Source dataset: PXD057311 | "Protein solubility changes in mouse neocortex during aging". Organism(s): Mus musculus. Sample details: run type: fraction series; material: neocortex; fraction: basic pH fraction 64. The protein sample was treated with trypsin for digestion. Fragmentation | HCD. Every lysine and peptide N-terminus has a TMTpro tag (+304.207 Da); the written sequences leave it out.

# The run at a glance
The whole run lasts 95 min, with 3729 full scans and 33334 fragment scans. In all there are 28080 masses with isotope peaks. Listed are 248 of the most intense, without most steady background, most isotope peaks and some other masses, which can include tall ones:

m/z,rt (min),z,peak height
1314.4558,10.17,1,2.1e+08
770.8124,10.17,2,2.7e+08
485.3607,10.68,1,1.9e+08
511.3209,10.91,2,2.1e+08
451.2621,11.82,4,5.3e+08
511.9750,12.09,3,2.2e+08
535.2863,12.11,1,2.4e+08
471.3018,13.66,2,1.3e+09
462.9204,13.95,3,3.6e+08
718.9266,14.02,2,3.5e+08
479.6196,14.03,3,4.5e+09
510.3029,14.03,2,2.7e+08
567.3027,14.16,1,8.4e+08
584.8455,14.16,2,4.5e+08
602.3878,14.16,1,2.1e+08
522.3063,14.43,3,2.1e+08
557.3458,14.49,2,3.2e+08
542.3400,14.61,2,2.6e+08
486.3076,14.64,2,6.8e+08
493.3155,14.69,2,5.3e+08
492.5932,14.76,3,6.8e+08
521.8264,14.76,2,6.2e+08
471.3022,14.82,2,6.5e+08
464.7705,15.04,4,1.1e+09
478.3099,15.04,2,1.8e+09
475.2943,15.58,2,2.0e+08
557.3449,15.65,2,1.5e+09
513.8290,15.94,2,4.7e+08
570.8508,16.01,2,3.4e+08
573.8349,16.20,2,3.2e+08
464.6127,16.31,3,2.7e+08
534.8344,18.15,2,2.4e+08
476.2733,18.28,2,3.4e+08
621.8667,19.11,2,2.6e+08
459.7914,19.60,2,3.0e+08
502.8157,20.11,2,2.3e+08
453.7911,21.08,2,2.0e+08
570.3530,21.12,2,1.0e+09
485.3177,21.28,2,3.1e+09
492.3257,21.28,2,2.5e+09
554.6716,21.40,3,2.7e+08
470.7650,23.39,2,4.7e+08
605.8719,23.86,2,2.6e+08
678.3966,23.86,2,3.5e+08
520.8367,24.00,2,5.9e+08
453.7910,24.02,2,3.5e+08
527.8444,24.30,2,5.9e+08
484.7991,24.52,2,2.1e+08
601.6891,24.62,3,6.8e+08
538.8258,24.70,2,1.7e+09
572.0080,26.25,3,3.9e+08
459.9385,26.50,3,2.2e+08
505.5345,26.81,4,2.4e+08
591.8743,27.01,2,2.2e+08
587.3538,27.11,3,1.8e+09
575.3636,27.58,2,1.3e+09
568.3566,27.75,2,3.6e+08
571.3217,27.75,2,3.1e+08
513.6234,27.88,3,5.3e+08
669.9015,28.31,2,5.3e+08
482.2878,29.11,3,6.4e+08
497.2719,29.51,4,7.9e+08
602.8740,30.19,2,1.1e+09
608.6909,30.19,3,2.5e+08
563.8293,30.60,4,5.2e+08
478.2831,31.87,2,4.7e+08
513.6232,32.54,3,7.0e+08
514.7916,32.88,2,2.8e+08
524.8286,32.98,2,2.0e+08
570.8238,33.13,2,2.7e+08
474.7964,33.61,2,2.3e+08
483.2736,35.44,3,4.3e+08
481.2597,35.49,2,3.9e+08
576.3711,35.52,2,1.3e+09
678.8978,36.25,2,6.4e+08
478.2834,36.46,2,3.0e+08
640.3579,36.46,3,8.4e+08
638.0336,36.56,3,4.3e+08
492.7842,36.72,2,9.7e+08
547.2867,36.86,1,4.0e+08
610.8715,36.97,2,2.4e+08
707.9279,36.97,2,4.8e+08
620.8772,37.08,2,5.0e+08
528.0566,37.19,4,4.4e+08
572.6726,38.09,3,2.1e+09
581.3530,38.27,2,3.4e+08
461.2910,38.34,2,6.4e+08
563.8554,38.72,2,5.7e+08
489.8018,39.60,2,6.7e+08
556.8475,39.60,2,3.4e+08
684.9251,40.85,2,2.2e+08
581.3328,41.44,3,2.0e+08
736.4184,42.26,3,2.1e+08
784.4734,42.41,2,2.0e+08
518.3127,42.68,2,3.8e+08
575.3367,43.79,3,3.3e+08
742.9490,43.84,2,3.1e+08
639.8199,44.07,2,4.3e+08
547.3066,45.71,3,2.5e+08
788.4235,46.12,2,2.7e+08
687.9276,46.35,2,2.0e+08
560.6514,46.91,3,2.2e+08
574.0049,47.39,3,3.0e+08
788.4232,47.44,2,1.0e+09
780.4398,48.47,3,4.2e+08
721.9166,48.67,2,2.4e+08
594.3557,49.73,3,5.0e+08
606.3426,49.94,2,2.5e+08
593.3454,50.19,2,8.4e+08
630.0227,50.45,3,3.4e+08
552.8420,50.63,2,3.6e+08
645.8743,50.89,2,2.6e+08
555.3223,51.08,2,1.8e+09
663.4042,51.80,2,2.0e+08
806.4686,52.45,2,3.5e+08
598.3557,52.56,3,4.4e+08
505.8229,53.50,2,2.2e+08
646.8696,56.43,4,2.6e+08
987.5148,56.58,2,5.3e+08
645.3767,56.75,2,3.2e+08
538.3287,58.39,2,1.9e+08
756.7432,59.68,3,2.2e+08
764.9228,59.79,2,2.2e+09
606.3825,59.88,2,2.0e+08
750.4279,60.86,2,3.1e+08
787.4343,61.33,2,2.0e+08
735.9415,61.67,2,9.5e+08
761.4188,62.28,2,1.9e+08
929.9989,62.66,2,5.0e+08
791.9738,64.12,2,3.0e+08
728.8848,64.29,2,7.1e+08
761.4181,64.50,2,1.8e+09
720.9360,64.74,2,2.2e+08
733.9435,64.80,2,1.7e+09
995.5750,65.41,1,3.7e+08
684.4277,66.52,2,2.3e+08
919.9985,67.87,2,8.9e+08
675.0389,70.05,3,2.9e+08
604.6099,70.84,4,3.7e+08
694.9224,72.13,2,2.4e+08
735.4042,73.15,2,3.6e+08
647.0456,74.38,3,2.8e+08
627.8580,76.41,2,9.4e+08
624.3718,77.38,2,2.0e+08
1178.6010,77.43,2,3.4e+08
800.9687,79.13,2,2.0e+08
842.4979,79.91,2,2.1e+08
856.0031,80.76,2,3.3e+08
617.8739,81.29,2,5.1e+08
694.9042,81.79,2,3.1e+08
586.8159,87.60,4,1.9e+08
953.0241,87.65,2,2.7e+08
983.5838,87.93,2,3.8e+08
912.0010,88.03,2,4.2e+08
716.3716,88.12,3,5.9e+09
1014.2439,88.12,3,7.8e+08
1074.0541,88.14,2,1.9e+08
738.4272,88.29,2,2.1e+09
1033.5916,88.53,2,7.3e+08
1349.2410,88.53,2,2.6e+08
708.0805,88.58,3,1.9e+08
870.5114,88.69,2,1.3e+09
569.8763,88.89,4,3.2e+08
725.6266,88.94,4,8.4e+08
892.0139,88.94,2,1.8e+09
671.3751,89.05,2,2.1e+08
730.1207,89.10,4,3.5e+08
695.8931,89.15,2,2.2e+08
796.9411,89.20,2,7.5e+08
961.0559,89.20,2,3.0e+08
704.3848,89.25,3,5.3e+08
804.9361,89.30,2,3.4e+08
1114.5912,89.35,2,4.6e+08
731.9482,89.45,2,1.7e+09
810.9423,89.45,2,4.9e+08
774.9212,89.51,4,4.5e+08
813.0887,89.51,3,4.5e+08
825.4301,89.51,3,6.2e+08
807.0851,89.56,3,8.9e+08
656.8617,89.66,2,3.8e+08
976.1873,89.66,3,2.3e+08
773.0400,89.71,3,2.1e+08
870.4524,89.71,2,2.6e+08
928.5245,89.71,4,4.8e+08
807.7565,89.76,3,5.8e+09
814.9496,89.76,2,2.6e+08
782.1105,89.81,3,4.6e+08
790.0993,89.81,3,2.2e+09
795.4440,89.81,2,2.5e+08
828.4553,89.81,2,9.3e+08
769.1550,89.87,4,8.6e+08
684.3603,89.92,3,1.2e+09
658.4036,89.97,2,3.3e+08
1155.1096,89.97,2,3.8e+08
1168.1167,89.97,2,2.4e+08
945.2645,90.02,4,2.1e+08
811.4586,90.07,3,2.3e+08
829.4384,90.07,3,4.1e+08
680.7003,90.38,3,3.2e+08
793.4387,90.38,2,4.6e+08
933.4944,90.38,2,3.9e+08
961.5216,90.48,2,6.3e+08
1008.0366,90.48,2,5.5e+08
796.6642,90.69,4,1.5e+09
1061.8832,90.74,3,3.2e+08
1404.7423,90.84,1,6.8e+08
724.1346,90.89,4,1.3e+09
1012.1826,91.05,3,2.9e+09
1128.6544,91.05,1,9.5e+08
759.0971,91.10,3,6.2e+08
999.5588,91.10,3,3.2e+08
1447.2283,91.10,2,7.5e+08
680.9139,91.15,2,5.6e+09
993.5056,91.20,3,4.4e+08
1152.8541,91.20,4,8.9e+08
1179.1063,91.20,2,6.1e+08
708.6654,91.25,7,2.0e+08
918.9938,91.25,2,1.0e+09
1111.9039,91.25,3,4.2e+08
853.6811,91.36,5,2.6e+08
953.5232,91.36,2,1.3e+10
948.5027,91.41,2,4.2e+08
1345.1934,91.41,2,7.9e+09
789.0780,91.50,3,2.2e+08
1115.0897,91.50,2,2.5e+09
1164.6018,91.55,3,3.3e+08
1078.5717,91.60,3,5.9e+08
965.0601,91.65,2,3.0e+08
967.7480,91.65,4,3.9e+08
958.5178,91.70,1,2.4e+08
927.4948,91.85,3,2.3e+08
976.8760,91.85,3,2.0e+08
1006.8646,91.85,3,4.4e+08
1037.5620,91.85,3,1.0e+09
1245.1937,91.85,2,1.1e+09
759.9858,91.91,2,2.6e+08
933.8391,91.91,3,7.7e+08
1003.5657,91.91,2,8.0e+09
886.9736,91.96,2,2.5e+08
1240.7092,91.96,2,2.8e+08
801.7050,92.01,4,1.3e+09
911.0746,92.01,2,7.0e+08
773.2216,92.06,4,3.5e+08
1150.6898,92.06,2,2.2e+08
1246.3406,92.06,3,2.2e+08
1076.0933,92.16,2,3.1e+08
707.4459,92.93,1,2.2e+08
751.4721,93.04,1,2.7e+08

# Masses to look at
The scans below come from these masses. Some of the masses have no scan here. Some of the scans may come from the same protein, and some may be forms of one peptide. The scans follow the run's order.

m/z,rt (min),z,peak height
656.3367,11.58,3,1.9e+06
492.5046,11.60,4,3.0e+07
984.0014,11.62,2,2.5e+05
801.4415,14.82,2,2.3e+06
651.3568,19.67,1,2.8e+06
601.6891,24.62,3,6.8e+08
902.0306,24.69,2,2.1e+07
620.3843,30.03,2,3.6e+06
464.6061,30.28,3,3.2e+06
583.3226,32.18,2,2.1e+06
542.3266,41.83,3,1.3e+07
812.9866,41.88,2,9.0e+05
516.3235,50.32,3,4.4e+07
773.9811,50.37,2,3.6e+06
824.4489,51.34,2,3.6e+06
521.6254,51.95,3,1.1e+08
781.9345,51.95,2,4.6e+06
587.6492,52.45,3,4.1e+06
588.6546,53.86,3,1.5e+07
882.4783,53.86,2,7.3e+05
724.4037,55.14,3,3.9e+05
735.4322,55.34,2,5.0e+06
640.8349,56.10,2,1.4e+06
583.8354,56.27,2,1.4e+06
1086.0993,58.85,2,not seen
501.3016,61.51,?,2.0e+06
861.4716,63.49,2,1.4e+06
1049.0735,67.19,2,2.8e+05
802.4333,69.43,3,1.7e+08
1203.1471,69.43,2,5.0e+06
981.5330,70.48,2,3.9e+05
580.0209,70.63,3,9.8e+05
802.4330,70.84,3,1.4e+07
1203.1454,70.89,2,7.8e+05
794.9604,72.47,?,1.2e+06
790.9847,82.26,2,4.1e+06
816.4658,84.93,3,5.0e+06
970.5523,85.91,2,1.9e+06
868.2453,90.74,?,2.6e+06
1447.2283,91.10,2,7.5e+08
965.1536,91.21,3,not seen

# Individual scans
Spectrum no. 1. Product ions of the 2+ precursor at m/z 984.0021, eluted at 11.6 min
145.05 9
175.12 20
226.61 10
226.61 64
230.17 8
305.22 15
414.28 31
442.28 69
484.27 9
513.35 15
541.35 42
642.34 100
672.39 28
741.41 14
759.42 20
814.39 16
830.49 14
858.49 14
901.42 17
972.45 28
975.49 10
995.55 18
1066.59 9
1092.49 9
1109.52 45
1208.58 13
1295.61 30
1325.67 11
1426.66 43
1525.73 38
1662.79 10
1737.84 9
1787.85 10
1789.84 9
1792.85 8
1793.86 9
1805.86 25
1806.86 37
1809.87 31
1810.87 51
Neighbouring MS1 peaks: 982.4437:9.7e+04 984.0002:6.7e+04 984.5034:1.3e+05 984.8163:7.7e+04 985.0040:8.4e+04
Explained peaks: 175.12 y(1) +R | 484.27 y(4) +HTA | 642.34 y(6) +AS | 814.39 y(8) +GD | 901.42 y(9) +S | 972.45 y(10) +A | 1109.52 y(11) +H | 1208.58 y(12) +V | 1295.61 y(13) +S | 1426.66 y(14) +M | 1525.73 y(15) +V | 442.28 b(1) +H | 541.35 b(2) +V | 672.39 b(3) +M | 759.42 b(4) +S | 858.49 b(5) +V | 995.55 b(6) +H | 1066.59 b(7) +A | 1325.67 b(10) +SGD | 1092.49 y(11)-17 | 741.41 b(4)-18 | 414.28 a(1) | 513.35 a(2) | 830.49 a(5) | 975.49 parent-17(2+) | 305.22 whole tag
Rank 1: HVMSVHASGDASHTAR (99%)

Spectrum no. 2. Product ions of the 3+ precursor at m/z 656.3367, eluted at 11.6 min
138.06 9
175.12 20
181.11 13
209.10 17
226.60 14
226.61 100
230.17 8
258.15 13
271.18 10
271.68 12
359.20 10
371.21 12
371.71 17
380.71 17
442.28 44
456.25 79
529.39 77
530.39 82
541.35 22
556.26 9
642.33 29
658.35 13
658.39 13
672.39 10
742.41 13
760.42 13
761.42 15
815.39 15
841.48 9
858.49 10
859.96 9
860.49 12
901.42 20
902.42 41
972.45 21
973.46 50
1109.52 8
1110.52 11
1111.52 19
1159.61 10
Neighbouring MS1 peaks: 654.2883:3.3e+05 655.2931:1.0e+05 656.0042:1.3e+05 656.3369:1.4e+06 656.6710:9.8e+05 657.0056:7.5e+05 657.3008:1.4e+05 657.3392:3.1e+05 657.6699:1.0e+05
The same neutral mass as scan 1, in a different charge state and at about the same time. The peaks in common include that scan's b(2), b(3), b(5), y(1), y(6), y(9), y(10) and y(11).
Explained peaks: 175.12 y(1) +R | 642.33 y(6) | 901.42 y(9) +SGD | 972.45 y(10) +A | 1109.52 y(11) +H | 442.28 b(1) +H | 541.35 b(2) +V | 271.18 b(2)(2+) | 672.39 b(3) +M | 858.49 b(5) +SV | 371.21 b(4)-18(2+) | 1110.52 y(11) 13C
Rank 1: HVMSVHASGDASHTAR (99%)

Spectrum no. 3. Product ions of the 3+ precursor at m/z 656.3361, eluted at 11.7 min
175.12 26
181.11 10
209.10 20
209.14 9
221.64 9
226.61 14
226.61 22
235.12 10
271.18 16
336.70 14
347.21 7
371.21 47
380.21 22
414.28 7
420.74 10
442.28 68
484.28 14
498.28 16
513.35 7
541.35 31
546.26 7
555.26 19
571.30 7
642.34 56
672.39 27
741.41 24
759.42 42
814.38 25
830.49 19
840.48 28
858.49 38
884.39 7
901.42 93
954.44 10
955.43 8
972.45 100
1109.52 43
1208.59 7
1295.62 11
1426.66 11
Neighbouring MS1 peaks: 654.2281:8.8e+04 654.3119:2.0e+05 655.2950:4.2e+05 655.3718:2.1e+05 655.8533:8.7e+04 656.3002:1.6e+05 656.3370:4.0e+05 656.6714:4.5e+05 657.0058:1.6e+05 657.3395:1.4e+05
The same precursor as scan 2 and at about the same time. Recurring here: that scan's b(2)(2+), b(3), b(5), y(1), y(6), y(9), y(10) and y(11).
Explained peaks: 175.12 y(1) +R | 347.21 y(3) +TA | 571.30 y(5) +SH | 642.34 y(6) +A | 814.38 y(8) +GD | 901.42 y(9) +S | 972.45 y(10) +A | 1109.52 y(11) +H | 555.26 y(11)(2+) | 1208.59 y(12) +V | 1295.62 y(13) +S | 1426.66 y(14) +M | 442.28 b(1) +H | 221.64 b(1)(2+) | 541.35 b(2) +V | 271.18 b(2)(2+) | 672.39 b(3) +M | 336.70 b(3)(2+) | 759.42 b(4) +S | 380.21 b(4)(2+) | 858.49 b(5) +V | 498.28 b(6)(2+) +H | 884.39 y(9)-17 | 954.44 y(10)-18 | 955.43 y(10)-17 | 546.26 y(11)-18(2+) | 741.41 b(4)-18 | 371.21 b(4)-18(2+) | 840.48 b(5)-18 | 420.74 b(5)-18(2+) | 414.28 a(1) | 513.35 a(2) | 830.49 a(5) | 181.11 internal-HA-28 | 209.10 internal-HA
Rank 1: HVMSVHASGDASHTAR (99%)

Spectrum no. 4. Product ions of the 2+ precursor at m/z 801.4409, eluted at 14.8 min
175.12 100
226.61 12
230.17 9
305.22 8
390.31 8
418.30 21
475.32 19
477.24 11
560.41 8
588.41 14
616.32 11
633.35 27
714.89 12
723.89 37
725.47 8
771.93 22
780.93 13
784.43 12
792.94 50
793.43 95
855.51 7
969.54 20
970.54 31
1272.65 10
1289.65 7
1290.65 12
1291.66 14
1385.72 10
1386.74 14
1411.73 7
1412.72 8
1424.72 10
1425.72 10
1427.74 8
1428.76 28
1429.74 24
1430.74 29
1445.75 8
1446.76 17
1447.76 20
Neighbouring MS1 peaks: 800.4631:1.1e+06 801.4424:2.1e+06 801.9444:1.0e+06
Explained peaks: 175.12 y(1) +R | 633.35 y(5) | 418.30 b(1) +L | 475.32 b(2) +G | 588.41 b(3) +I | 725.47 b(4) +H | 969.54 b(6) +ED | 616.32 y(5)-17 | 390.31 a(1) | 560.41 a(3) | 305.22 whole tag
Rank 1: LGIHEDSTNRR (99%)

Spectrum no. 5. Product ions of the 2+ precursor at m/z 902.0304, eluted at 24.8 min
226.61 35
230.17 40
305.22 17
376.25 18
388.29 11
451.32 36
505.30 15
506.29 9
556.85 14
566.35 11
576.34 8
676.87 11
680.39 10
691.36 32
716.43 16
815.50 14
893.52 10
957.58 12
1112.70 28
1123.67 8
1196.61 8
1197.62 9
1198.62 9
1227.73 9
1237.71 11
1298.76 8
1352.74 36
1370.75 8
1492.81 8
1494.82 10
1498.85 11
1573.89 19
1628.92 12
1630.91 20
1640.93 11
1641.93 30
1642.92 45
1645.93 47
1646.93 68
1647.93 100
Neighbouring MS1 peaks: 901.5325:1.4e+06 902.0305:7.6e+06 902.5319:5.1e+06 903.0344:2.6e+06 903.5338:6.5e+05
Explained peaks: 451.32 y(1) +K | 566.35 y(2) +D | 680.39 y(3) +N | 1112.70 y(4) +K | 556.85 y(4)(2+) | 1227.73 y(5) +D | 1298.76 y(6) +A | 376.25 b(1) +A | 505.30 b(2) +E | 576.34 b(3) +A | 691.36 b(4) +D | 1123.67 b(5) +K | 1237.71 b(6) +N | 1352.74 b(7) +D | 676.87 b(7)(2+) | 893.52 parent-17(2+) | 305.22 whole tag
Rank 1: AEADKNDK (99%)

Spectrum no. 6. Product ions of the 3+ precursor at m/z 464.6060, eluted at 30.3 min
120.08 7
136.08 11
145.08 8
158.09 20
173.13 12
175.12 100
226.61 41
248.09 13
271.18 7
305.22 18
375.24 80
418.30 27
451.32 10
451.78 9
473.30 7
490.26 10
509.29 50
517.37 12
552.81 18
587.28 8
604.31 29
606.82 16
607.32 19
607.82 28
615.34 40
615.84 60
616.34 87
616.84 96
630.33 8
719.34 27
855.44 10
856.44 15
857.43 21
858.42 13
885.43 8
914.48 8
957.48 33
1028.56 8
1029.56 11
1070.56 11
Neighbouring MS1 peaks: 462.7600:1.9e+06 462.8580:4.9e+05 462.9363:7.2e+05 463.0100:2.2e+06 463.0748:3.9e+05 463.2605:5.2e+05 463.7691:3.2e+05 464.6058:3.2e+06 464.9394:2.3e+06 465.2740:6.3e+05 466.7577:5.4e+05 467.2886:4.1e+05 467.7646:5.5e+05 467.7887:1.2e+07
Explained peaks: 175.12 y(1) +R | 375.24 y(3) +SL | 490.26 y(4) +D | 604.31 y(5) +N | 719.34 y(6) +D | 418.30 b(1) +L | 517.37 b(2) +V | 451.78 b(5)(2+) +RDN | 509.29 b(6)(2+) +D | 552.81 b(7)(2+) +S | 158.09 y(1)-17 | 271.18 y(2)-17 | 587.28 y(5)-17 | 857.43 y(7)-18 | 858.42 y(7)-17 | 957.48 y(8)-17 | 305.22 whole tag
Rank 1: LVRDNDSLR (99%)

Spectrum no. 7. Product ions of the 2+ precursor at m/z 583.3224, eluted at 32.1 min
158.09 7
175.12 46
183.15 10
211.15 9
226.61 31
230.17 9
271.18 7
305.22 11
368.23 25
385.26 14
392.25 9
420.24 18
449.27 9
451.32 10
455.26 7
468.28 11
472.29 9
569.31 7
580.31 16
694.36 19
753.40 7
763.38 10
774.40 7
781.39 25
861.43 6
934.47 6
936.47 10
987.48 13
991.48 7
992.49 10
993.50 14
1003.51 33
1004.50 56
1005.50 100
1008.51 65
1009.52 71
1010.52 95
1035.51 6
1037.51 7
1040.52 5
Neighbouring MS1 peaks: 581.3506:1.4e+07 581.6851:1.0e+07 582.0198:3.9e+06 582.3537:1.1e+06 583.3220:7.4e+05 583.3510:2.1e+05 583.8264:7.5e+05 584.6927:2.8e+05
Explained peaks: 175.12 y(1) +R | 385.26 y(3) +PL | 472.29 y(4) +S | 774.40 y(7) +GMN | 392.25 b(1) +S | 449.27 b(2) +G | 580.31 b(3) +M | 694.36 b(4) +N | 781.39 b(5) +S | 158.09 y(1)-17 | 271.18 y(2)-17 | 368.23 y(3)-17 | 455.26 y(4)-17 | 569.31 y(5)-17 | 763.38 b(5)-18 | 753.40 a(5) | 305.22 whole tag
Rank 1: SGMNSPLR (99%)

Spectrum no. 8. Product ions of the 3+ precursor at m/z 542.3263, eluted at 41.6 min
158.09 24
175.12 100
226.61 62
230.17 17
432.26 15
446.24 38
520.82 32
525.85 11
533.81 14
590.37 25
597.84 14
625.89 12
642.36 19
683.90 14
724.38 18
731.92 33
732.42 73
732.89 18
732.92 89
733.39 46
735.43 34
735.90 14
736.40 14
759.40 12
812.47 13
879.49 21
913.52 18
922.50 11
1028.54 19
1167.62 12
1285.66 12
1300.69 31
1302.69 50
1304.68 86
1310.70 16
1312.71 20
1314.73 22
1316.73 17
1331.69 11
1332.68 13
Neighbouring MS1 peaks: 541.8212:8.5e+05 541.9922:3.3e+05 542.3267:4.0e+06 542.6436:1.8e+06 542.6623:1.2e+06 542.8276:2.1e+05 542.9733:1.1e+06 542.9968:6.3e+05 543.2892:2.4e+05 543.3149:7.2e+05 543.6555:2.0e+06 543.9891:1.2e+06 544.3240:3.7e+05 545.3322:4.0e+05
Explained peaks: 175.12 y(1) +R | 446.24 y(4) +AAE | 759.40 y(7) +LAE | 525.85 b(4)(2+) | 590.37 b(5)(2+) +E | 625.89 b(6)(2+) +A | 158.09 y(1)-17
Rank 1: EKLAEAAER (99%)

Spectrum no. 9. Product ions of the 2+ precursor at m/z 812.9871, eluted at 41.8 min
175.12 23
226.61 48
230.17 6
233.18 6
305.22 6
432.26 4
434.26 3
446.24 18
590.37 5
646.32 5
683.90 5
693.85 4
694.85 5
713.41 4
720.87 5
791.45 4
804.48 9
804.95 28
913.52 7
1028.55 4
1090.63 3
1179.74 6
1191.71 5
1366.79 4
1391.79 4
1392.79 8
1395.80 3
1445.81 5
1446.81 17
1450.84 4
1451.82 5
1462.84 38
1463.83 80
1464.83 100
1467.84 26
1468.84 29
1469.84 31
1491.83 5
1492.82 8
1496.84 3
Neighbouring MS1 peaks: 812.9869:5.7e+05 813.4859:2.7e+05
Same neutral mass as scan 8, in a different charge state and at about the same time. Recurring here: scan 8's b(5)(2+), y(1) and y(4).
Explained peaks: 175.12 y(1) +R | 446.24 y(4) +AAE | 646.32 y(6) +AE | 1191.71 y(8) +KL | 434.26 b(1) +E | 1179.74 b(5) | 590.37 b(5)(2+) | 1450.84 b(8) +AAE | 804.48 parent-17(2+) | 305.22 whole tag
Rank 1: EKLAEAAER (90%)

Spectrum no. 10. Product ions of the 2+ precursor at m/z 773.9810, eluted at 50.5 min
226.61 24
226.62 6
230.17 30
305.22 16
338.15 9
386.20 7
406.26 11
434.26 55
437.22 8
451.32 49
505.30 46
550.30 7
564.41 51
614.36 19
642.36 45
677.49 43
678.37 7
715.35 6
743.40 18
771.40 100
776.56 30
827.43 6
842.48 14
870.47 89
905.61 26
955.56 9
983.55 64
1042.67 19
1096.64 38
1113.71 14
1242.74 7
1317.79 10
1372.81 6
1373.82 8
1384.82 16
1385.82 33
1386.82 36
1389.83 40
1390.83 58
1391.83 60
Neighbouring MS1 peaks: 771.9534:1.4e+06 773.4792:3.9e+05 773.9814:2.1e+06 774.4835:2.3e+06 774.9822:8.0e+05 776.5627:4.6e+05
Explained peaks: 451.32 y(1) +K | 564.41 y(2) +L | 677.49 y(3) +I | 776.56 y(4) +V | 905.61 y(5) +E | 1042.67 y(6) +H | 1113.71 y(7) +A | 434.26 b(1) +E | 505.30 b(2) +A | 642.36 b(3) +H | 771.40 b(4) +E | 386.20 b(4)(2+) | 870.47 b(5) +V | 983.55 b(6) +I | 1096.64 b(7) +L | 406.26 a(1) | 614.36 a(3) | 743.40 a(4) | 842.48 a(5) | 955.56 a(6) | 338.15 internal-AHE | 437.22 internal-AHEV | 305.22 whole tag
Rank 1: EAHEVILK (99%)

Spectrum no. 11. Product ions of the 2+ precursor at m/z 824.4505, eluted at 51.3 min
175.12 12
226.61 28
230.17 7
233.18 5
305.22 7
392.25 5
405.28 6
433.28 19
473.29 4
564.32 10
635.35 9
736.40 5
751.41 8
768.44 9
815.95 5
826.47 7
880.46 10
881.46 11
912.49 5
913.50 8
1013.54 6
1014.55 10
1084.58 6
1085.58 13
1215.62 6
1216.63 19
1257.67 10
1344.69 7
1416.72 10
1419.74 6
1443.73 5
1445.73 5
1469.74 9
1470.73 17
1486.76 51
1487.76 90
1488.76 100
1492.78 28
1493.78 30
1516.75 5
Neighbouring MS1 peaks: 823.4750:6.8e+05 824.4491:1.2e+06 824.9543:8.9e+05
Explained peaks: 175.12 y(1) +R | 473.29 y(5) | 768.44 y(8) +PPT | 912.49 y(10) +SG | 1013.54 y(11) +T | 1084.58 y(12) +A | 1215.62 y(13) +M | 433.28 b(1) +Q | 564.32 b(2) +M | 635.35 b(3) +A | 736.40 b(4) +T | 880.46 b(6) +SG | 751.41 y(8)-17 | 405.28 a(1) | 305.22 whole tag
Rank 1: QMATSGPPTAGGLR (99%)

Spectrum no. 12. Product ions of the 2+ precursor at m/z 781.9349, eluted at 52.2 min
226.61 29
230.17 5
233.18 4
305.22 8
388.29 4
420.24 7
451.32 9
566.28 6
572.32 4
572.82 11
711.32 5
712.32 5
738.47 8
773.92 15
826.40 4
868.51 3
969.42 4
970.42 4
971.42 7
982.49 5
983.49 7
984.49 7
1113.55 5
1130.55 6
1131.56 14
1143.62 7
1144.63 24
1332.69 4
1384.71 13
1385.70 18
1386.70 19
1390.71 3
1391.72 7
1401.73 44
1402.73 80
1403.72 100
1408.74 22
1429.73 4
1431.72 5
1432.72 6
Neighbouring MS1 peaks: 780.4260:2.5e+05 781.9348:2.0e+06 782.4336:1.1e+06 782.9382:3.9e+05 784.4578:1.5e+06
Explained peaks: 451.32 y(1) +K | 738.47 y(3) +MR | 1143.62 y(6) +FEE | 572.32 y(6)(2+) | 420.24 b(1) +D | 305.22 whole tag
Rank 1: DFEEMRK (85%)

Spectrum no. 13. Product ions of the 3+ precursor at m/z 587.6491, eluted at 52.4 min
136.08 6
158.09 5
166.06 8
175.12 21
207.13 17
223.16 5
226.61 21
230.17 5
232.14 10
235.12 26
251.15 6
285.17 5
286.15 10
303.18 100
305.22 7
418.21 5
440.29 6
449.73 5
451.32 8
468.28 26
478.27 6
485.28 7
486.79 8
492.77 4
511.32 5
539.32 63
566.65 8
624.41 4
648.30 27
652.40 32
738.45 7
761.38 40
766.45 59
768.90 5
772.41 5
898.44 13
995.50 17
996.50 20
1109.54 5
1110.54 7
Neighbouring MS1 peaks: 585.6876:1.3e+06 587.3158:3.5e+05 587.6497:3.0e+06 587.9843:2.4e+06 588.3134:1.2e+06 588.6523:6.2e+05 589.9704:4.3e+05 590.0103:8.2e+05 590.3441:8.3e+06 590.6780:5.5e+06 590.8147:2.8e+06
Explained peaks: 175.12 y(1) +R | 303.18 y(2) +Q | 418.21 y(3) +D | 648.30 y(5) +TE | 761.38 y(6) +L | 898.44 y(7) +H | 449.73 y(7)(2+) | 995.50 y(8) +P | 1109.54 y(9) +N | 468.28 b(1) +Y | 539.32 b(2) +A | 652.40 b(3) +I | 766.45 b(4) +N | 158.09 y(1)-17 | 285.17 y(2)-18 | 286.15 y(2)-17 | 440.29 a(1) | 511.32 a(2) | 624.41 a(3) | 738.45 a(4) | 207.13 internal-PH-28 | 223.16 internal-HL-28 | 235.12 internal-PH | 251.15 internal-HL | 136.08 Imm-Y | 305.22 whole tag | 996.50 y(8) 13C
Rank 1: YAINPHLTEDQR (99%)

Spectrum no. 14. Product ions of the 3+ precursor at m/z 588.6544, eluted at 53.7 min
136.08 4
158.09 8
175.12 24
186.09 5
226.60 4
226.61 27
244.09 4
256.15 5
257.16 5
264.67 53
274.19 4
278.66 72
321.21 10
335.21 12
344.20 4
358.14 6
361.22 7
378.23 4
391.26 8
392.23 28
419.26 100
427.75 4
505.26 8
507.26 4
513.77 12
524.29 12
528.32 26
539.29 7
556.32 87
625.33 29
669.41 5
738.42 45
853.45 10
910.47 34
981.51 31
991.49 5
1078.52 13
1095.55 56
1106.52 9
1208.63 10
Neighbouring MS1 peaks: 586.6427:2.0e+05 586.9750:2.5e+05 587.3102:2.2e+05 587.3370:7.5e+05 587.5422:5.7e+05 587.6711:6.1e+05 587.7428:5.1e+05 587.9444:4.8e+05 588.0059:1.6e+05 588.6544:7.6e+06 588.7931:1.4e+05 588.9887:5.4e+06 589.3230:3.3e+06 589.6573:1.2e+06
Explained peaks: 175.12 y(1) +R | 274.19 y(2) +V | 361.22 y(3) +S | 524.29 y(4) +Y | 625.33 y(5) +T | 738.42 y(6) +I | 853.45 y(7) +D | 910.47 y(8) +G | 981.51 y(9) +A | 1095.55 y(10) +N | 1208.63 y(11) +L | 419.26 b(1) +N | 556.32 b(2) +H | 278.66 b(2)(2+) | 669.41 b(3) +L | 335.21 b(3)(2+) | 392.23 b(4)(2+) +N | 427.75 b(5)(2+) +A | 513.77 b(7)(2+) +GD | 158.09 y(1)-17 | 257.16 y(2)-17 | 344.20 y(3)-17 | 507.26 y(4)-17 | 1078.52 y(10)-17 | 539.29 b(2)-17 | 505.26 b(7)-17(2+) | 391.26 a(1) | 528.32 a(2) | 186.09 internal-NA | 244.09 internal-AGD | 358.14 internal-NAGD | 136.08 Imm-Y
Rank 1: NHLNAGDITYSVR (99%)

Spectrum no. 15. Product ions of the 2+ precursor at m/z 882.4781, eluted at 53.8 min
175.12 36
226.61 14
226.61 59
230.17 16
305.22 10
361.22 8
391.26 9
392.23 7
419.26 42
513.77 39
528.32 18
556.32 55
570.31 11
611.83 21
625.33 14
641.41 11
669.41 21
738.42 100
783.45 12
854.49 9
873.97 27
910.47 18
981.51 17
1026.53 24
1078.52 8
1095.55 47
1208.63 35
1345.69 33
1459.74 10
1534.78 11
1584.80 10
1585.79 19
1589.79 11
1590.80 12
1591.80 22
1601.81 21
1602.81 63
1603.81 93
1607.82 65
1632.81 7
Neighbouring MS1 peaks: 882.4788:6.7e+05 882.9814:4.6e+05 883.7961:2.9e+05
The same neutral mass as scan 14, at another charge and at about the same time. The peaks in common include scan 14's y(1), y(3), y(5), y(6), y(8), y(9), y(10) and y(11).
Explained peaks: 175.12 y(1) +R | 361.22 y(3) +SV | 625.33 y(5) +TY | 738.42 y(6) +I | 910.47 y(8) +GD | 981.51 y(9) +A | 1095.55 y(10) +N | 1208.63 y(11) +L | 1345.69 y(12) +H | 419.26 b(1) +N | 556.32 b(2) +H | 669.41 b(3) +L | 783.45 b(4) +N | 854.49 b(5) +A | 1026.53 b(7) +GD | 513.77 b(7)(2+) | 570.31 b(8)(2+) +I | 1078.52 y(10)-17 | 611.83 b(9)-18(2+) | 391.26 a(1) | 528.32 a(2) | 641.41 a(3) | 873.97 parent-17(2+) | 305.22 whole tag
Rank 1: NHLNAGDITYSVR (99%)

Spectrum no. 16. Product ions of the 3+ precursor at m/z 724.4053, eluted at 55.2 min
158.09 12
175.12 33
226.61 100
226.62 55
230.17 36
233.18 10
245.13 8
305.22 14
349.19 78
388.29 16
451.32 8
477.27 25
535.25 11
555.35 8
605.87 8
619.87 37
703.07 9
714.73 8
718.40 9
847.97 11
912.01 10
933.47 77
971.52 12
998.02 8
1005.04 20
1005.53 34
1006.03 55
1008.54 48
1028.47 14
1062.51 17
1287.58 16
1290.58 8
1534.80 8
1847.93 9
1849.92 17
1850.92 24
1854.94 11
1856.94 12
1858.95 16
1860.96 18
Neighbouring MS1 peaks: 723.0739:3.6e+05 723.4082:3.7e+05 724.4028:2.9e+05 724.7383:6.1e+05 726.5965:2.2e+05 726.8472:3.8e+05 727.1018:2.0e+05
Explained peaks: 175.12 y(1) +R | 349.19 y(3) +SS | 535.25 y(5) +AD | 933.47 y(9) | 1062.51 y(10) +E | 847.97 y(13)(2+) +SLK | 477.27 b(2) +GD | 555.35 b(5)(2+) +SLK | 619.87 b(6)(2+) +E | 912.01 b(12)(2+) | 158.09 y(1)-17 | 245.13 y(2)-17 | 718.40 parent-18(3+) | 305.22 whole tag
Rank 1: GDSLKEPTSIADSSR (90%)

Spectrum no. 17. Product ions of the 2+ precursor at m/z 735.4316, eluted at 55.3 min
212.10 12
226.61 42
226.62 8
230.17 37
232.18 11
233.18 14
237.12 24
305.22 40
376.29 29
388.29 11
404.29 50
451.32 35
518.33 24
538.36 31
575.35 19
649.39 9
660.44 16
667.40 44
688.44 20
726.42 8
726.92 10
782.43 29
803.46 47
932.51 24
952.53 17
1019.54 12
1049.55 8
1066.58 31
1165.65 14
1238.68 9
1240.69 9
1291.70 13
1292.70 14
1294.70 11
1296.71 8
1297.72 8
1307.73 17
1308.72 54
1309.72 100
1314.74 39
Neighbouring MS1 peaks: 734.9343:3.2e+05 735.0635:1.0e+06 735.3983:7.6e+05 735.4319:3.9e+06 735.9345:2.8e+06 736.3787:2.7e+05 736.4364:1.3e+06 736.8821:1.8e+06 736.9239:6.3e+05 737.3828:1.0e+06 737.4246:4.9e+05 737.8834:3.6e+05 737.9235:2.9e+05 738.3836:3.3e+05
Explained peaks: 451.32 y(1) +K | 538.36 y(2) +S | 667.40 y(3) +E | 782.43 y(4) +D | 952.53 y(6) +GL | 1066.58 y(7) +N | 404.29 b(1) +V | 518.33 b(2) +N | 575.35 b(3) +G | 688.44 b(4) +L | 803.46 b(5) +D | 932.51 b(6) +E | 1019.54 b(7) +S | 649.39 y(3)-18 | 1049.55 y(7)-17 | 376.29 a(1) | 660.44 a(4) | 726.42 parent-18(2+) | 726.92 parent-17(2+) | 305.22 whole tag
Rank 1: VNGLDESK (99%)

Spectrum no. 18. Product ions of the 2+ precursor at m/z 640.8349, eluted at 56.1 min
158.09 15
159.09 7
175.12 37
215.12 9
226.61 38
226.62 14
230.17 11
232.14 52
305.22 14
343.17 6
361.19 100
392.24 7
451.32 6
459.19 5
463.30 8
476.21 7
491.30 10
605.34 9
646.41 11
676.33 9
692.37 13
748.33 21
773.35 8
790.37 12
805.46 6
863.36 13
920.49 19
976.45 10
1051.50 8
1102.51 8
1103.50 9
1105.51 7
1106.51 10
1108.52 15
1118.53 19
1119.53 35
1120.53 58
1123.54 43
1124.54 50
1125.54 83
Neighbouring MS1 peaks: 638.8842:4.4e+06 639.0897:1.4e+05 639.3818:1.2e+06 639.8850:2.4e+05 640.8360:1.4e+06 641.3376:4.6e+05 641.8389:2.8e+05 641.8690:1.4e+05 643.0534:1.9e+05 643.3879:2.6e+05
Explained peaks: 175.12 y(1) +R | 232.14 y(2) +G | 361.19 y(3) +E | 476.21 y(4) +D | 676.33 y(6) +SL | 790.37 y(7) +N | 491.30 b(1) +W | 605.34 b(2) +N | 692.37 b(3) +S | 805.46 b(4) +L | 920.49 b(5) +D | 158.09 y(1)-17 | 215.12 y(2)-17 | 343.17 y(3)-18 | 459.19 y(4)-17 | 773.35 y(7)-17 | 463.30 a(1) | 159.09 Imm-W | 305.22 whole tag
Rank 1: WNSLDEGR (99%)

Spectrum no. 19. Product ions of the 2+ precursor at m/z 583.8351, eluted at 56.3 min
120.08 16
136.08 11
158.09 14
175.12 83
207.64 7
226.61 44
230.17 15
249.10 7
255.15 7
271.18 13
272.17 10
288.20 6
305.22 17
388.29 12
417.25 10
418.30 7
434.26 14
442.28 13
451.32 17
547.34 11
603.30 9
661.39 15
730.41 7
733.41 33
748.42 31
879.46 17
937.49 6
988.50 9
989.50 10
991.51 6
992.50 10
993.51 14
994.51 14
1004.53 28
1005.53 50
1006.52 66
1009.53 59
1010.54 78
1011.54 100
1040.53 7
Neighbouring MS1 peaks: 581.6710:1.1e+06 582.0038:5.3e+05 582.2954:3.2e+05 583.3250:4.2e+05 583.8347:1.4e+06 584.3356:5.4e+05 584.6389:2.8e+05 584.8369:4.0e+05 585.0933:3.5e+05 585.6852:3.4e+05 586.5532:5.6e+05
Explained peaks: 175.12 y(1) +R | 288.20 y(2) +I | 733.41 y(6) | 434.26 b(1) +E | 547.34 b(2) +I | 661.39 b(3) +N | 748.42 b(4) +S | 879.46 b(5) +M | 158.09 y(1)-17 | 271.18 y(2)-17 | 603.30 y(5)-17 | 730.41 b(4)-18 | 305.22 whole tag
Rank 1: EINSMIR (99%)

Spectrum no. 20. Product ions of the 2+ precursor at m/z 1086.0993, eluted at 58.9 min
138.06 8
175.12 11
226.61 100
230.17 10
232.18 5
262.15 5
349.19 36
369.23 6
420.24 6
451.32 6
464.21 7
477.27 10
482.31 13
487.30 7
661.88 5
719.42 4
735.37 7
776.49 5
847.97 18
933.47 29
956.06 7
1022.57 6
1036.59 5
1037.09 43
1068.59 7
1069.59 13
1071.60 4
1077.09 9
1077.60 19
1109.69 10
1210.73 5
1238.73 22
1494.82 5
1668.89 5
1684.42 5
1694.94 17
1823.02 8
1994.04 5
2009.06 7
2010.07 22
The same neutral mass as scan 16, at another charge, but 4 min later. Recurring here: that scan's b(2), y(1), y(3), y(9) and y(13)(2+).
Explained peaks: 175.12 y(1) +R | 262.15 y(2) +S | 349.19 y(3) +S | 464.21 y(4) +D | 735.37 y(7) +SIA | 933.47 y(9) +PT | 1494.82 y(11) +KE | 1694.94 y(13) +SL | 847.97 y(13)(2+) | 477.27 b(2) +GD | 1109.69 b(5) +SLK | 1238.73 b(6) +E | 1823.02 b(12) | 1210.73 a(6) | 1077.09 parent-18(2+) | 1077.60 parent-18(2+) 13C
Rank 1: GDSLKEPTSIADSSR (99%)

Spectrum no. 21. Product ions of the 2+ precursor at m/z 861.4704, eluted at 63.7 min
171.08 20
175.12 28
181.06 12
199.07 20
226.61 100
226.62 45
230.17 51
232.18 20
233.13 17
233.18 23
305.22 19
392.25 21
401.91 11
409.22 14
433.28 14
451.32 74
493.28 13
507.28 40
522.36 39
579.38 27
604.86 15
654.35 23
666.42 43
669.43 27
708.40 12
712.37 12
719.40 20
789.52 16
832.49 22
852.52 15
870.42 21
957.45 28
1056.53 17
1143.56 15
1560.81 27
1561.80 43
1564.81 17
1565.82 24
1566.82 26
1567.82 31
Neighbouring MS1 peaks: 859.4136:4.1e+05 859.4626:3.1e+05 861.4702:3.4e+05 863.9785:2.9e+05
Explained peaks: 451.32 y(1) +K | 522.36 y(2) +A | 579.38 y(3) +G | 666.42 y(4) +S | 852.52 y(6) +SV | 392.25 b(1) +S | 507.28 b(2) +D | 654.35 b(3) +F | 870.42 b(5) +SE | 957.45 b(6) +S | 1056.53 b(7) +V | 1143.56 b(8) +S | 305.22 whole tag
Rank 1: SDFSESVSGAK (99%)

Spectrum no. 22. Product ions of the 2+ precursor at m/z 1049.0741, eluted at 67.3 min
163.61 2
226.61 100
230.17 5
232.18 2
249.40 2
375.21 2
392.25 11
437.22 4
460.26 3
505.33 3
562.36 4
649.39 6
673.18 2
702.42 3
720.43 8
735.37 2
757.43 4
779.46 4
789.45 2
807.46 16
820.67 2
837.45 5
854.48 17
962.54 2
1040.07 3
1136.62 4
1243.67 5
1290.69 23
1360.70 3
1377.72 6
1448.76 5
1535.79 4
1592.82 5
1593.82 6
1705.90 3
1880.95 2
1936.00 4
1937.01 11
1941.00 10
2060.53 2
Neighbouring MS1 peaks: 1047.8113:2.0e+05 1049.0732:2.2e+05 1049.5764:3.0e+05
Explained peaks: 460.26 y(4) | 757.43 y(7) +PLS | 854.48 y(8) +P | 1136.62 y(11) +PGQ | 1290.69 y(13) +PG | 1377.72 y(14) +S | 1448.76 y(15) +A | 1535.79 y(16) +S | 1592.82 y(17) +G | 1705.90 y(18) +I | 392.25 b(1) +S | 505.33 b(2) +I | 562.36 b(3) +G | 649.39 b(4) +S | 720.43 b(5) +A | 807.46 b(6) +S | 1243.67 b(11) | 837.45 y(8)-17 | 1360.70 y(14)-17 | 702.42 b(5)-18 | 789.45 b(6)-18 | 779.46 a(6) | 1040.07 parent-18(2+) | 437.22 internal-PGPGQ | 1593.82 y(17) 13C
Rank 1: SIGSASPGPGQPPLSSPTR (99%)

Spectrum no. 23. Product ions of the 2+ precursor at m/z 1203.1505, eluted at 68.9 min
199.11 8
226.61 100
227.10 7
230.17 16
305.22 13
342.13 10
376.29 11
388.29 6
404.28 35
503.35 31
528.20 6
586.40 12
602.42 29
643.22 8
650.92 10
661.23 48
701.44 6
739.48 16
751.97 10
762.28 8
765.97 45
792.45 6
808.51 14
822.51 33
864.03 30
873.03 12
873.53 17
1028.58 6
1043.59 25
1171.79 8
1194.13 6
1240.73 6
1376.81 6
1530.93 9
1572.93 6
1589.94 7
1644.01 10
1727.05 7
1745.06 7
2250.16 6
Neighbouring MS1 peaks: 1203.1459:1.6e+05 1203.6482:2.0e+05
Explained peaks: 661.23 y(6) | 762.28 y(7) +T | 404.28 b(1) +V | 503.35 b(2) +V | 602.42 b(3) +V | 739.48 b(4) +H | 1171.79 b(5) +K | 1530.93 b(8) +ETE | 765.97 b(8)(2+) | 1644.01 b(9) +I | 822.51 b(9)(2+) | 1745.06 b(10) +T | 873.03 b(10)(2+) | 1043.59 b(13)(2+) +PED | 643.22 y(6)-18 | 1727.05 b(10)-18 | 864.03 b(10)-18(2+) | 376.29 a(1) | 1194.13 parent-18(2+) | 199.11 internal-TP | 227.10 internal-PE | 342.13 internal-PED | 528.20 internal-PEDGE | 792.45 internal-KETE | 305.22 whole tag | 873.53 b(10)(2+) 13C
Rank 1: VVVHKETEITPEDGED (99%)

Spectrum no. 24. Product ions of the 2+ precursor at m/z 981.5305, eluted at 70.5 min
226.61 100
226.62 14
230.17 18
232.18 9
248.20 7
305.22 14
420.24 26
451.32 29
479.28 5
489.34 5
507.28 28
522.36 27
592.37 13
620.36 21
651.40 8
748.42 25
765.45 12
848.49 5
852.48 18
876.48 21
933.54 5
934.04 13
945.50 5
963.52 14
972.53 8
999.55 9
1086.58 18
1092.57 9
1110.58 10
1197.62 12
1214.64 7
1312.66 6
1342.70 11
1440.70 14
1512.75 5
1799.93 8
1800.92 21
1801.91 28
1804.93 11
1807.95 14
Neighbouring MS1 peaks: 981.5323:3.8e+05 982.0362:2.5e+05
Explained peaks: 451.32 y(1) +K | 522.36 y(2) +A | 651.40 y(3) +E | 765.45 y(4) +N | 852.48 y(5) +S | 999.55 y(6) +F | 1086.58 y(7) +S | 1214.64 y(8) +Q | 1342.70 y(9) +Q | 420.24 b(1) +D | 507.28 b(2) +S | 620.36 b(3) +I | 748.42 b(4) +Q | 876.48 b(5) +Q | 963.52 b(6) +S | 1110.58 b(7) +F | 1197.62 b(8) +S | 1440.70 b(10) +NE | 945.50 b(6)-18 | 1092.57 b(7)-18 | 479.28 a(2) | 592.37 a(3) | 848.49 a(5) | 972.53 parent-18(2+) | 305.22 whole tag
Rank 1: DSIQQSFSNEAK (99%)

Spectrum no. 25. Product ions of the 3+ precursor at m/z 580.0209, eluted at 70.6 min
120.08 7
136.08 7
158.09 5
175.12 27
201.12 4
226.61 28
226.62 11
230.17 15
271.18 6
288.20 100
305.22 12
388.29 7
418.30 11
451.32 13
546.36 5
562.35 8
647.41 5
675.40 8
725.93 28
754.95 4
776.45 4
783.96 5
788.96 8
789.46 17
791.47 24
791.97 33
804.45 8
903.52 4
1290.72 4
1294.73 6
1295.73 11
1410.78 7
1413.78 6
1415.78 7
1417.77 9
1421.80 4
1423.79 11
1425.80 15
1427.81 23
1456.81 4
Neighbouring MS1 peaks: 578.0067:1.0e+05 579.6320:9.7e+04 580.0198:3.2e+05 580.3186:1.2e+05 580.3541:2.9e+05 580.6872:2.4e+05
Explained peaks: 175.12 y(1) +R | 288.20 y(2) +L | 418.30 b(1) +L | 546.36 b(2) +Q | 675.40 b(3) +E | 804.45 b(4) +E | 903.52 b(5) +V | 725.93 b(7)(2+) +KD | 158.09 y(1)-17 | 271.18 y(2)-17 | 647.41 a(3) | 776.45 a(4) | 305.22 whole tag
Rank 1: LQEEVKDLR (99%)

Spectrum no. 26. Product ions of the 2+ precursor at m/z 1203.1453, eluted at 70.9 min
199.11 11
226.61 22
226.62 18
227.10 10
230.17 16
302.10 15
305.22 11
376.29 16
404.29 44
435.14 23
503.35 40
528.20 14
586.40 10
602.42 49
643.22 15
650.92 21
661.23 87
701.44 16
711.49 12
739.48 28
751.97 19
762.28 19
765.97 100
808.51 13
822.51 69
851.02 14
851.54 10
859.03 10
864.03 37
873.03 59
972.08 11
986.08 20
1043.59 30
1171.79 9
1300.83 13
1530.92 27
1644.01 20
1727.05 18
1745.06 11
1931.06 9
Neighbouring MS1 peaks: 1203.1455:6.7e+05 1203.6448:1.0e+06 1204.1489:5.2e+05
The same precursor as scan 23, but 2 min later. Shared peaks include that scan's b(8)(2+), b(9), b(9)(2+), b(10), b(10)(2+), b(13)(2+), y(6) and y(7).
Explained peaks: 435.14 y(4) | 661.23 y(6) +PE | 762.28 y(7) +T | 404.29 b(1) +V | 503.35 b(2) +V | 602.42 b(3) +V | 739.48 b(4) +H | 1171.79 b(5) +K | 1300.83 b(6) +E | 1530.92 b(8) +TE | 765.97 b(8)(2+) | 1644.01 b(9) +I | 822.51 b(9)(2+) | 1745.06 b(10) +T | 873.03 b(10)(2+) | 986.08 b(12)(2+) +PE | 1043.59 b(13)(2+) +D | 302.10 y(3)-18 | 643.22 y(6)-18 | 1727.05 b(10)-18 | 864.03 b(10)-18(2+) | 376.29 a(1) | 711.49 a(4) | 199.11 internal-TP | 227.10 internal-PE | 528.20 internal-PEDGE | 305.22 whole tag
Rank 1: VVVHKETEITPEDGED (99%)

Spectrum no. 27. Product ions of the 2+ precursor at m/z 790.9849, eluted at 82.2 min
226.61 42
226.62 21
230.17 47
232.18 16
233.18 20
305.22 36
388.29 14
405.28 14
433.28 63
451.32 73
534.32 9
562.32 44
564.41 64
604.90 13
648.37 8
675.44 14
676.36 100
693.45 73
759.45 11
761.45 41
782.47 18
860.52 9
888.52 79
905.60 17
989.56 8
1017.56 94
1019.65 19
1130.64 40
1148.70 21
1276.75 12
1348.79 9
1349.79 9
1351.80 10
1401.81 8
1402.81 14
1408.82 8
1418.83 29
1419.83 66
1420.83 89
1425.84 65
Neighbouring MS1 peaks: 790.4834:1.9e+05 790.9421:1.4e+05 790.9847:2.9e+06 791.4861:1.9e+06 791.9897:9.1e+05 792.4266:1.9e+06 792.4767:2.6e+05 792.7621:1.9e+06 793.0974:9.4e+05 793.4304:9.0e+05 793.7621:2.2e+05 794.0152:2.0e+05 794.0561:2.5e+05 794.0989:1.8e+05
Explained peaks: 451.32 y(1) +K | 564.41 y(2) +L | 693.45 y(3) +E | 905.60 y(5) +IV | 1019.65 y(6) +N | 1148.70 y(7) +E | 433.28 b(1) +Q | 562.32 b(2) +E | 676.36 b(3) +N | 888.52 b(5) +IV | 1017.56 b(6) +E | 1130.64 b(7) +L | 675.44 y(3)-18 | 405.28 a(1) | 534.32 a(2) | 648.37 a(3) | 860.52 a(5) | 989.56 a(6) | 782.47 parent-17(2+) | 305.22 whole tag
Rank 1: QENIVELK (98%)

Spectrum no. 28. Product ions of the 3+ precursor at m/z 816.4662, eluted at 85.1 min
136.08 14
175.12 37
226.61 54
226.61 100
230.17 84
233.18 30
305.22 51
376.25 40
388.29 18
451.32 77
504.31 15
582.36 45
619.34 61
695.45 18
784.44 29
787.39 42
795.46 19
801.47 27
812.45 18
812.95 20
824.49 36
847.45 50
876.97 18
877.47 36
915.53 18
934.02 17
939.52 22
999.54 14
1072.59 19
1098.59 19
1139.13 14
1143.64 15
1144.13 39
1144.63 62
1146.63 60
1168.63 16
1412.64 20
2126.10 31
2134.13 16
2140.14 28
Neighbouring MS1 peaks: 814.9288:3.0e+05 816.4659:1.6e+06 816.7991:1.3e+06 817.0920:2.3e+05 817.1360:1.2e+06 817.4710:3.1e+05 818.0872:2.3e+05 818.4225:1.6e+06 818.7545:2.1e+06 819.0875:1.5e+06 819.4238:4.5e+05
Explained peaks: 451.32 y(1) +K | 582.36 y(2) +M | 695.45 y(3) +L | 824.49 y(4) +E | 939.52 y(5) +D | 1168.63 y(7) +TQ | 376.25 b(1) +A | 504.31 b(2) +Q | 619.34 b(3) +D | 847.45 b(5) +LD | 812.45 b(9)(2+) | 876.97 b(10)(2+) +E | 305.22 whole tag | 812.95 b(9)(2+) 13C | 877.47 b(10)(2+) 13C
Rank 1: AQDLDKTQDELMK (99%)

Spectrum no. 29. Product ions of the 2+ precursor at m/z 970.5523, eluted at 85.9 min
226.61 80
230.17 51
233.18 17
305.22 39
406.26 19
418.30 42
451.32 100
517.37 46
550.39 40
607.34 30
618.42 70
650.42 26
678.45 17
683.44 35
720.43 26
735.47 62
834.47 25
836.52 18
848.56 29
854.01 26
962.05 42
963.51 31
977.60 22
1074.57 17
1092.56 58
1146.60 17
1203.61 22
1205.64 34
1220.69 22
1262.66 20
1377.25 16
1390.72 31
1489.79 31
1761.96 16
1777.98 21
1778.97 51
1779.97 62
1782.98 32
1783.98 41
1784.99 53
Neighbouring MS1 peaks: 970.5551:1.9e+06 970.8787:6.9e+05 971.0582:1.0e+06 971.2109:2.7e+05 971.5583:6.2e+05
Explained peaks: 451.32 y(1) +K | 550.39 y(2) +V | 678.45 y(3) +Q | 735.47 y(4) +G | 848.56 y(5) +L | 977.60 y(6) +E | 1220.69 y(8) +NE | 406.26 b(1) +T | 607.34 b(3) +SN | 720.43 b(4) +L | 834.47 b(5) +N | 963.51 b(6) +E | 1092.56 b(7) +E | 1205.64 b(8) +L | 1262.66 b(9) +G | 1390.72 b(10) +Q | 1489.79 b(11) +V | 962.05 parent-17(2+) | 305.22 whole tag
Rank 1: TSNLNEELGQVK (90%)
Probably mixed in: LVTPEDDEPDEPKSVAQK (3+, m/z 970.54): 517.37 b(2) | 618.42 b(3) | 650.42 y(3) | 836.52 y(5) | 1074.57 b(7) | 1203.61 b(8)

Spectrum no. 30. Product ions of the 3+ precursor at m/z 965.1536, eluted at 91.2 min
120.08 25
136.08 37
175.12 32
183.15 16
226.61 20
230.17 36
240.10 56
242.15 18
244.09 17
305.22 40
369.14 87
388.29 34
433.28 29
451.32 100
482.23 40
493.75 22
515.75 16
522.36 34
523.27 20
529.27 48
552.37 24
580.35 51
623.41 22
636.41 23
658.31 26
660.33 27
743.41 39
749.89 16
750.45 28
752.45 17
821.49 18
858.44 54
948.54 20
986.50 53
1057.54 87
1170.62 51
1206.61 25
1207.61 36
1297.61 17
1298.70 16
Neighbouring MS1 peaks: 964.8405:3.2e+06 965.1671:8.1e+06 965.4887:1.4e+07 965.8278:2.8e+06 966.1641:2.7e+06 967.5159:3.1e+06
Explained peaks: 451.32 y(1) +K | 522.36 y(2) +A | 636.41 y(3) +N | 750.45 y(4) +N | 821.49 y(5) +A | 1297.61 y(9) | 433.28 b(1) +Q | 580.35 b(2) +F | 743.41 b(3) +Y | 858.44 b(4) +D | 986.50 b(5) +Q | 1057.54 b(6) +A | 1170.62 b(7) +L | 242.15 internal-LQ | 244.09 internal-DQ | 120.08 Imm-F | 136.08 Imm-Y | 305.22 whole tag
Rank 1: QFYDQALQQAVMDDDANNAK (99%)

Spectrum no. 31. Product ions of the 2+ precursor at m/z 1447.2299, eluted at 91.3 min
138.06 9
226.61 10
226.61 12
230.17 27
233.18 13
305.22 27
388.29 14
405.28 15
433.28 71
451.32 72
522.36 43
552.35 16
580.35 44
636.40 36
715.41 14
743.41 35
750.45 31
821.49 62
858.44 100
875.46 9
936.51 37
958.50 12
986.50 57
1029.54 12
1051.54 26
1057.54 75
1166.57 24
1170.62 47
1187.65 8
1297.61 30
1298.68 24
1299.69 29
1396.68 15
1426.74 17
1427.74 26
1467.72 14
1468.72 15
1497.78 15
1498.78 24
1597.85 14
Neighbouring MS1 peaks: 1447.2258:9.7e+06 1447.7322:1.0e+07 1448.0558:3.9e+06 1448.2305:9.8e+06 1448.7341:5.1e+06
The same neutral mass as scan 30, in a different charge state and at about the same time. Recurring here: that scan's b(6), b(7), y(1), y(2), y(3), y(4), y(5) and y(9).
Explained peaks: 451.32 y(1) +K | 522.36 y(2) +A | 636.40 y(3) +N | 750.45 y(4) +N | 821.49 y(5) +A | 936.51 y(6) +D | 1051.54 y(7) +D | 1166.57 y(8) +D | 1297.61 y(9) +M | 1396.68 y(10) +V | 1467.72 y(11) +A | 433.28 b(1) +Q | 580.35 b(2) +F | 743.41 b(3) +Y | 858.44 b(4) +D | 986.50 b(5) +Q | 1057.54 b(6) +A | 1170.62 b(7) +L | 1298.68 b(8) +Q | 1426.74 b(9) +Q | 1497.78 b(10) +A | 405.28 a(1) | 552.35 a(2) | 715.41 a(3) | 958.50 a(5) | 1029.54 a(6) | 305.22 whole tag | 1299.69 b(8) 13C | 1427.74 b(9) 13C | 1468.72 y(11) 13C | 1498.78 b(10) 13C
Rank 1: QFYDQALQQAVMDDDANNAK (99%)

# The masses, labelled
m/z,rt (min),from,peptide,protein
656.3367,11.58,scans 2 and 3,HVMSVHASGDASHTAR,Epb41l3
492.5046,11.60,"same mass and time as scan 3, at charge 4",HVMSVHASGDASHTAR,Epb41l3
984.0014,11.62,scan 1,HVMSVHASGDASHTAR,Epb41l3
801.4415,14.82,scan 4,LGIHEDSTNRR,Hsp90ab1
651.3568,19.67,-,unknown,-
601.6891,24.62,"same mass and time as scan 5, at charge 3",AEADKNDK,Hsp90ab1 (or a close relative)
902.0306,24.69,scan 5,AEADKNDK,Hsp90ab1 (or a close relative)
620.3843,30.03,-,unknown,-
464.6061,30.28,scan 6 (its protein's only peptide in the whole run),LVRDNDSLR,Coil (rests on one peptide)
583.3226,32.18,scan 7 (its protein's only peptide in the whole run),SGMNSPLR,Znf148 (rests on one peptide)
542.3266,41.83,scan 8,EKLAEAAER,Svip
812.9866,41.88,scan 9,EKLAEAAER,Svip
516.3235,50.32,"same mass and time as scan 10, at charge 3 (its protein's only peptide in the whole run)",EAHEVILK,Gstt1 (rests on one peptide)
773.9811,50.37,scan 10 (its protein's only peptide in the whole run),EAHEVILK,Gstt1 (rests on one peptide)
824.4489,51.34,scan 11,QMATSGPPTAGGLR,Svip
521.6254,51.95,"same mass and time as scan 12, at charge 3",DFEEMRK,Cox6c
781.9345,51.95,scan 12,DFEEMRK,Cox6c
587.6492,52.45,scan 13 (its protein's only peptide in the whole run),YAINPHLTEDQR,Nob1 (rests on one peptide)
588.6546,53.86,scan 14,NHLNAGDITYSVR,Adgrl3
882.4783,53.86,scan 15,NHLNAGDITYSVR,Adgrl3
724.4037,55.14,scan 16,GDSLKEPTSIADSSR,Zdhhc5
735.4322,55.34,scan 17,VNGLDESK,Myo1b
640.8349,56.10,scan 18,WNSLDEGR,Rc3h2
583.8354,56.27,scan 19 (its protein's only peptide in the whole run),EINSMIR,Rbl2 (rests on one peptide)
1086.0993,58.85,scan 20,GDSLKEPTSIADSSR,Zdhhc5
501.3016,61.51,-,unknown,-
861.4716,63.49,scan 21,SDFSESVSGAK,Rc3h2
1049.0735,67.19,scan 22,SIGSASPGPGQPPLSSPTR,Zdhhc5
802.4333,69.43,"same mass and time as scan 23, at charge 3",VVVHKETEITPEDGED,Epb41l3
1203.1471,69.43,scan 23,VVVHKETEITPEDGED,Epb41l3
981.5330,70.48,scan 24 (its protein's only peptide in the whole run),DSIQQSFSNEAK,Sdccag8 (rests on one peptide)
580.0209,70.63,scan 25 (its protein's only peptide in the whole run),LQEEVKDLR,Papola (or a close relative) (rests on one peptide)
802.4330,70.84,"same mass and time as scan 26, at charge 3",VVVHKETEITPEDGED,Epb41l3
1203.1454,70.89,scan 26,VVVHKETEITPEDGED,Epb41l3
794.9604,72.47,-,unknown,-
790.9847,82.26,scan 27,QENIVELK,Cdkl5
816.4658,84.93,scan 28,AQDLDKTQDELMK,Epb41l3
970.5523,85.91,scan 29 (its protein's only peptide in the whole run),TSNLNEELGQVK,Atp8a2 (or a close relative) (rests on one peptide)
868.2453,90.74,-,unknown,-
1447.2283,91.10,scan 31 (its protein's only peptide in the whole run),QFYDQALQQAVMDDDANNAK,Cd81 (rests on one peptide)
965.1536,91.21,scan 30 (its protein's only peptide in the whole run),QFYDQALQQAVMDDDANNAK,Cd81 (rests on one peptide)

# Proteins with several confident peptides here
- Scans 1, 2, 3, 23, 26 and 28: 3 peptides of Band 4.1-like protein 3 (Epb41l3, Q9WV92). These scans cover residues 557-569, 701-716 and 914-929 of its 929 residues.
- Scans 4 and 5: 2 peptides of Heat shock protein HSP 90-beta (Hsp90ab1, P11499). These scans cover residues 439-449 and 642-649 of its 724 residues. 1 of the peptides could also come from a close relative.
- Scans 8, 9 and 11: 2 peptides of Small VCP/p97-interacting protein (Svip, Q3UZP4). These scans cover residues 23-31 and 60-73 of its 77 residues.
- Scans 16, 20 and 22: 2 peptides of Palmitoyltransferase ZDHHC5 (Zdhhc5, Q8VDZ4). These scans cover residues 378-392 and 679-697 of its 715 residues.
- Scans 18 and 21: 2 peptides of Roquin-2 (Rc3h2, P0C090). These scans cover residues 815-825 and 1013-1020 of its 1187 residues.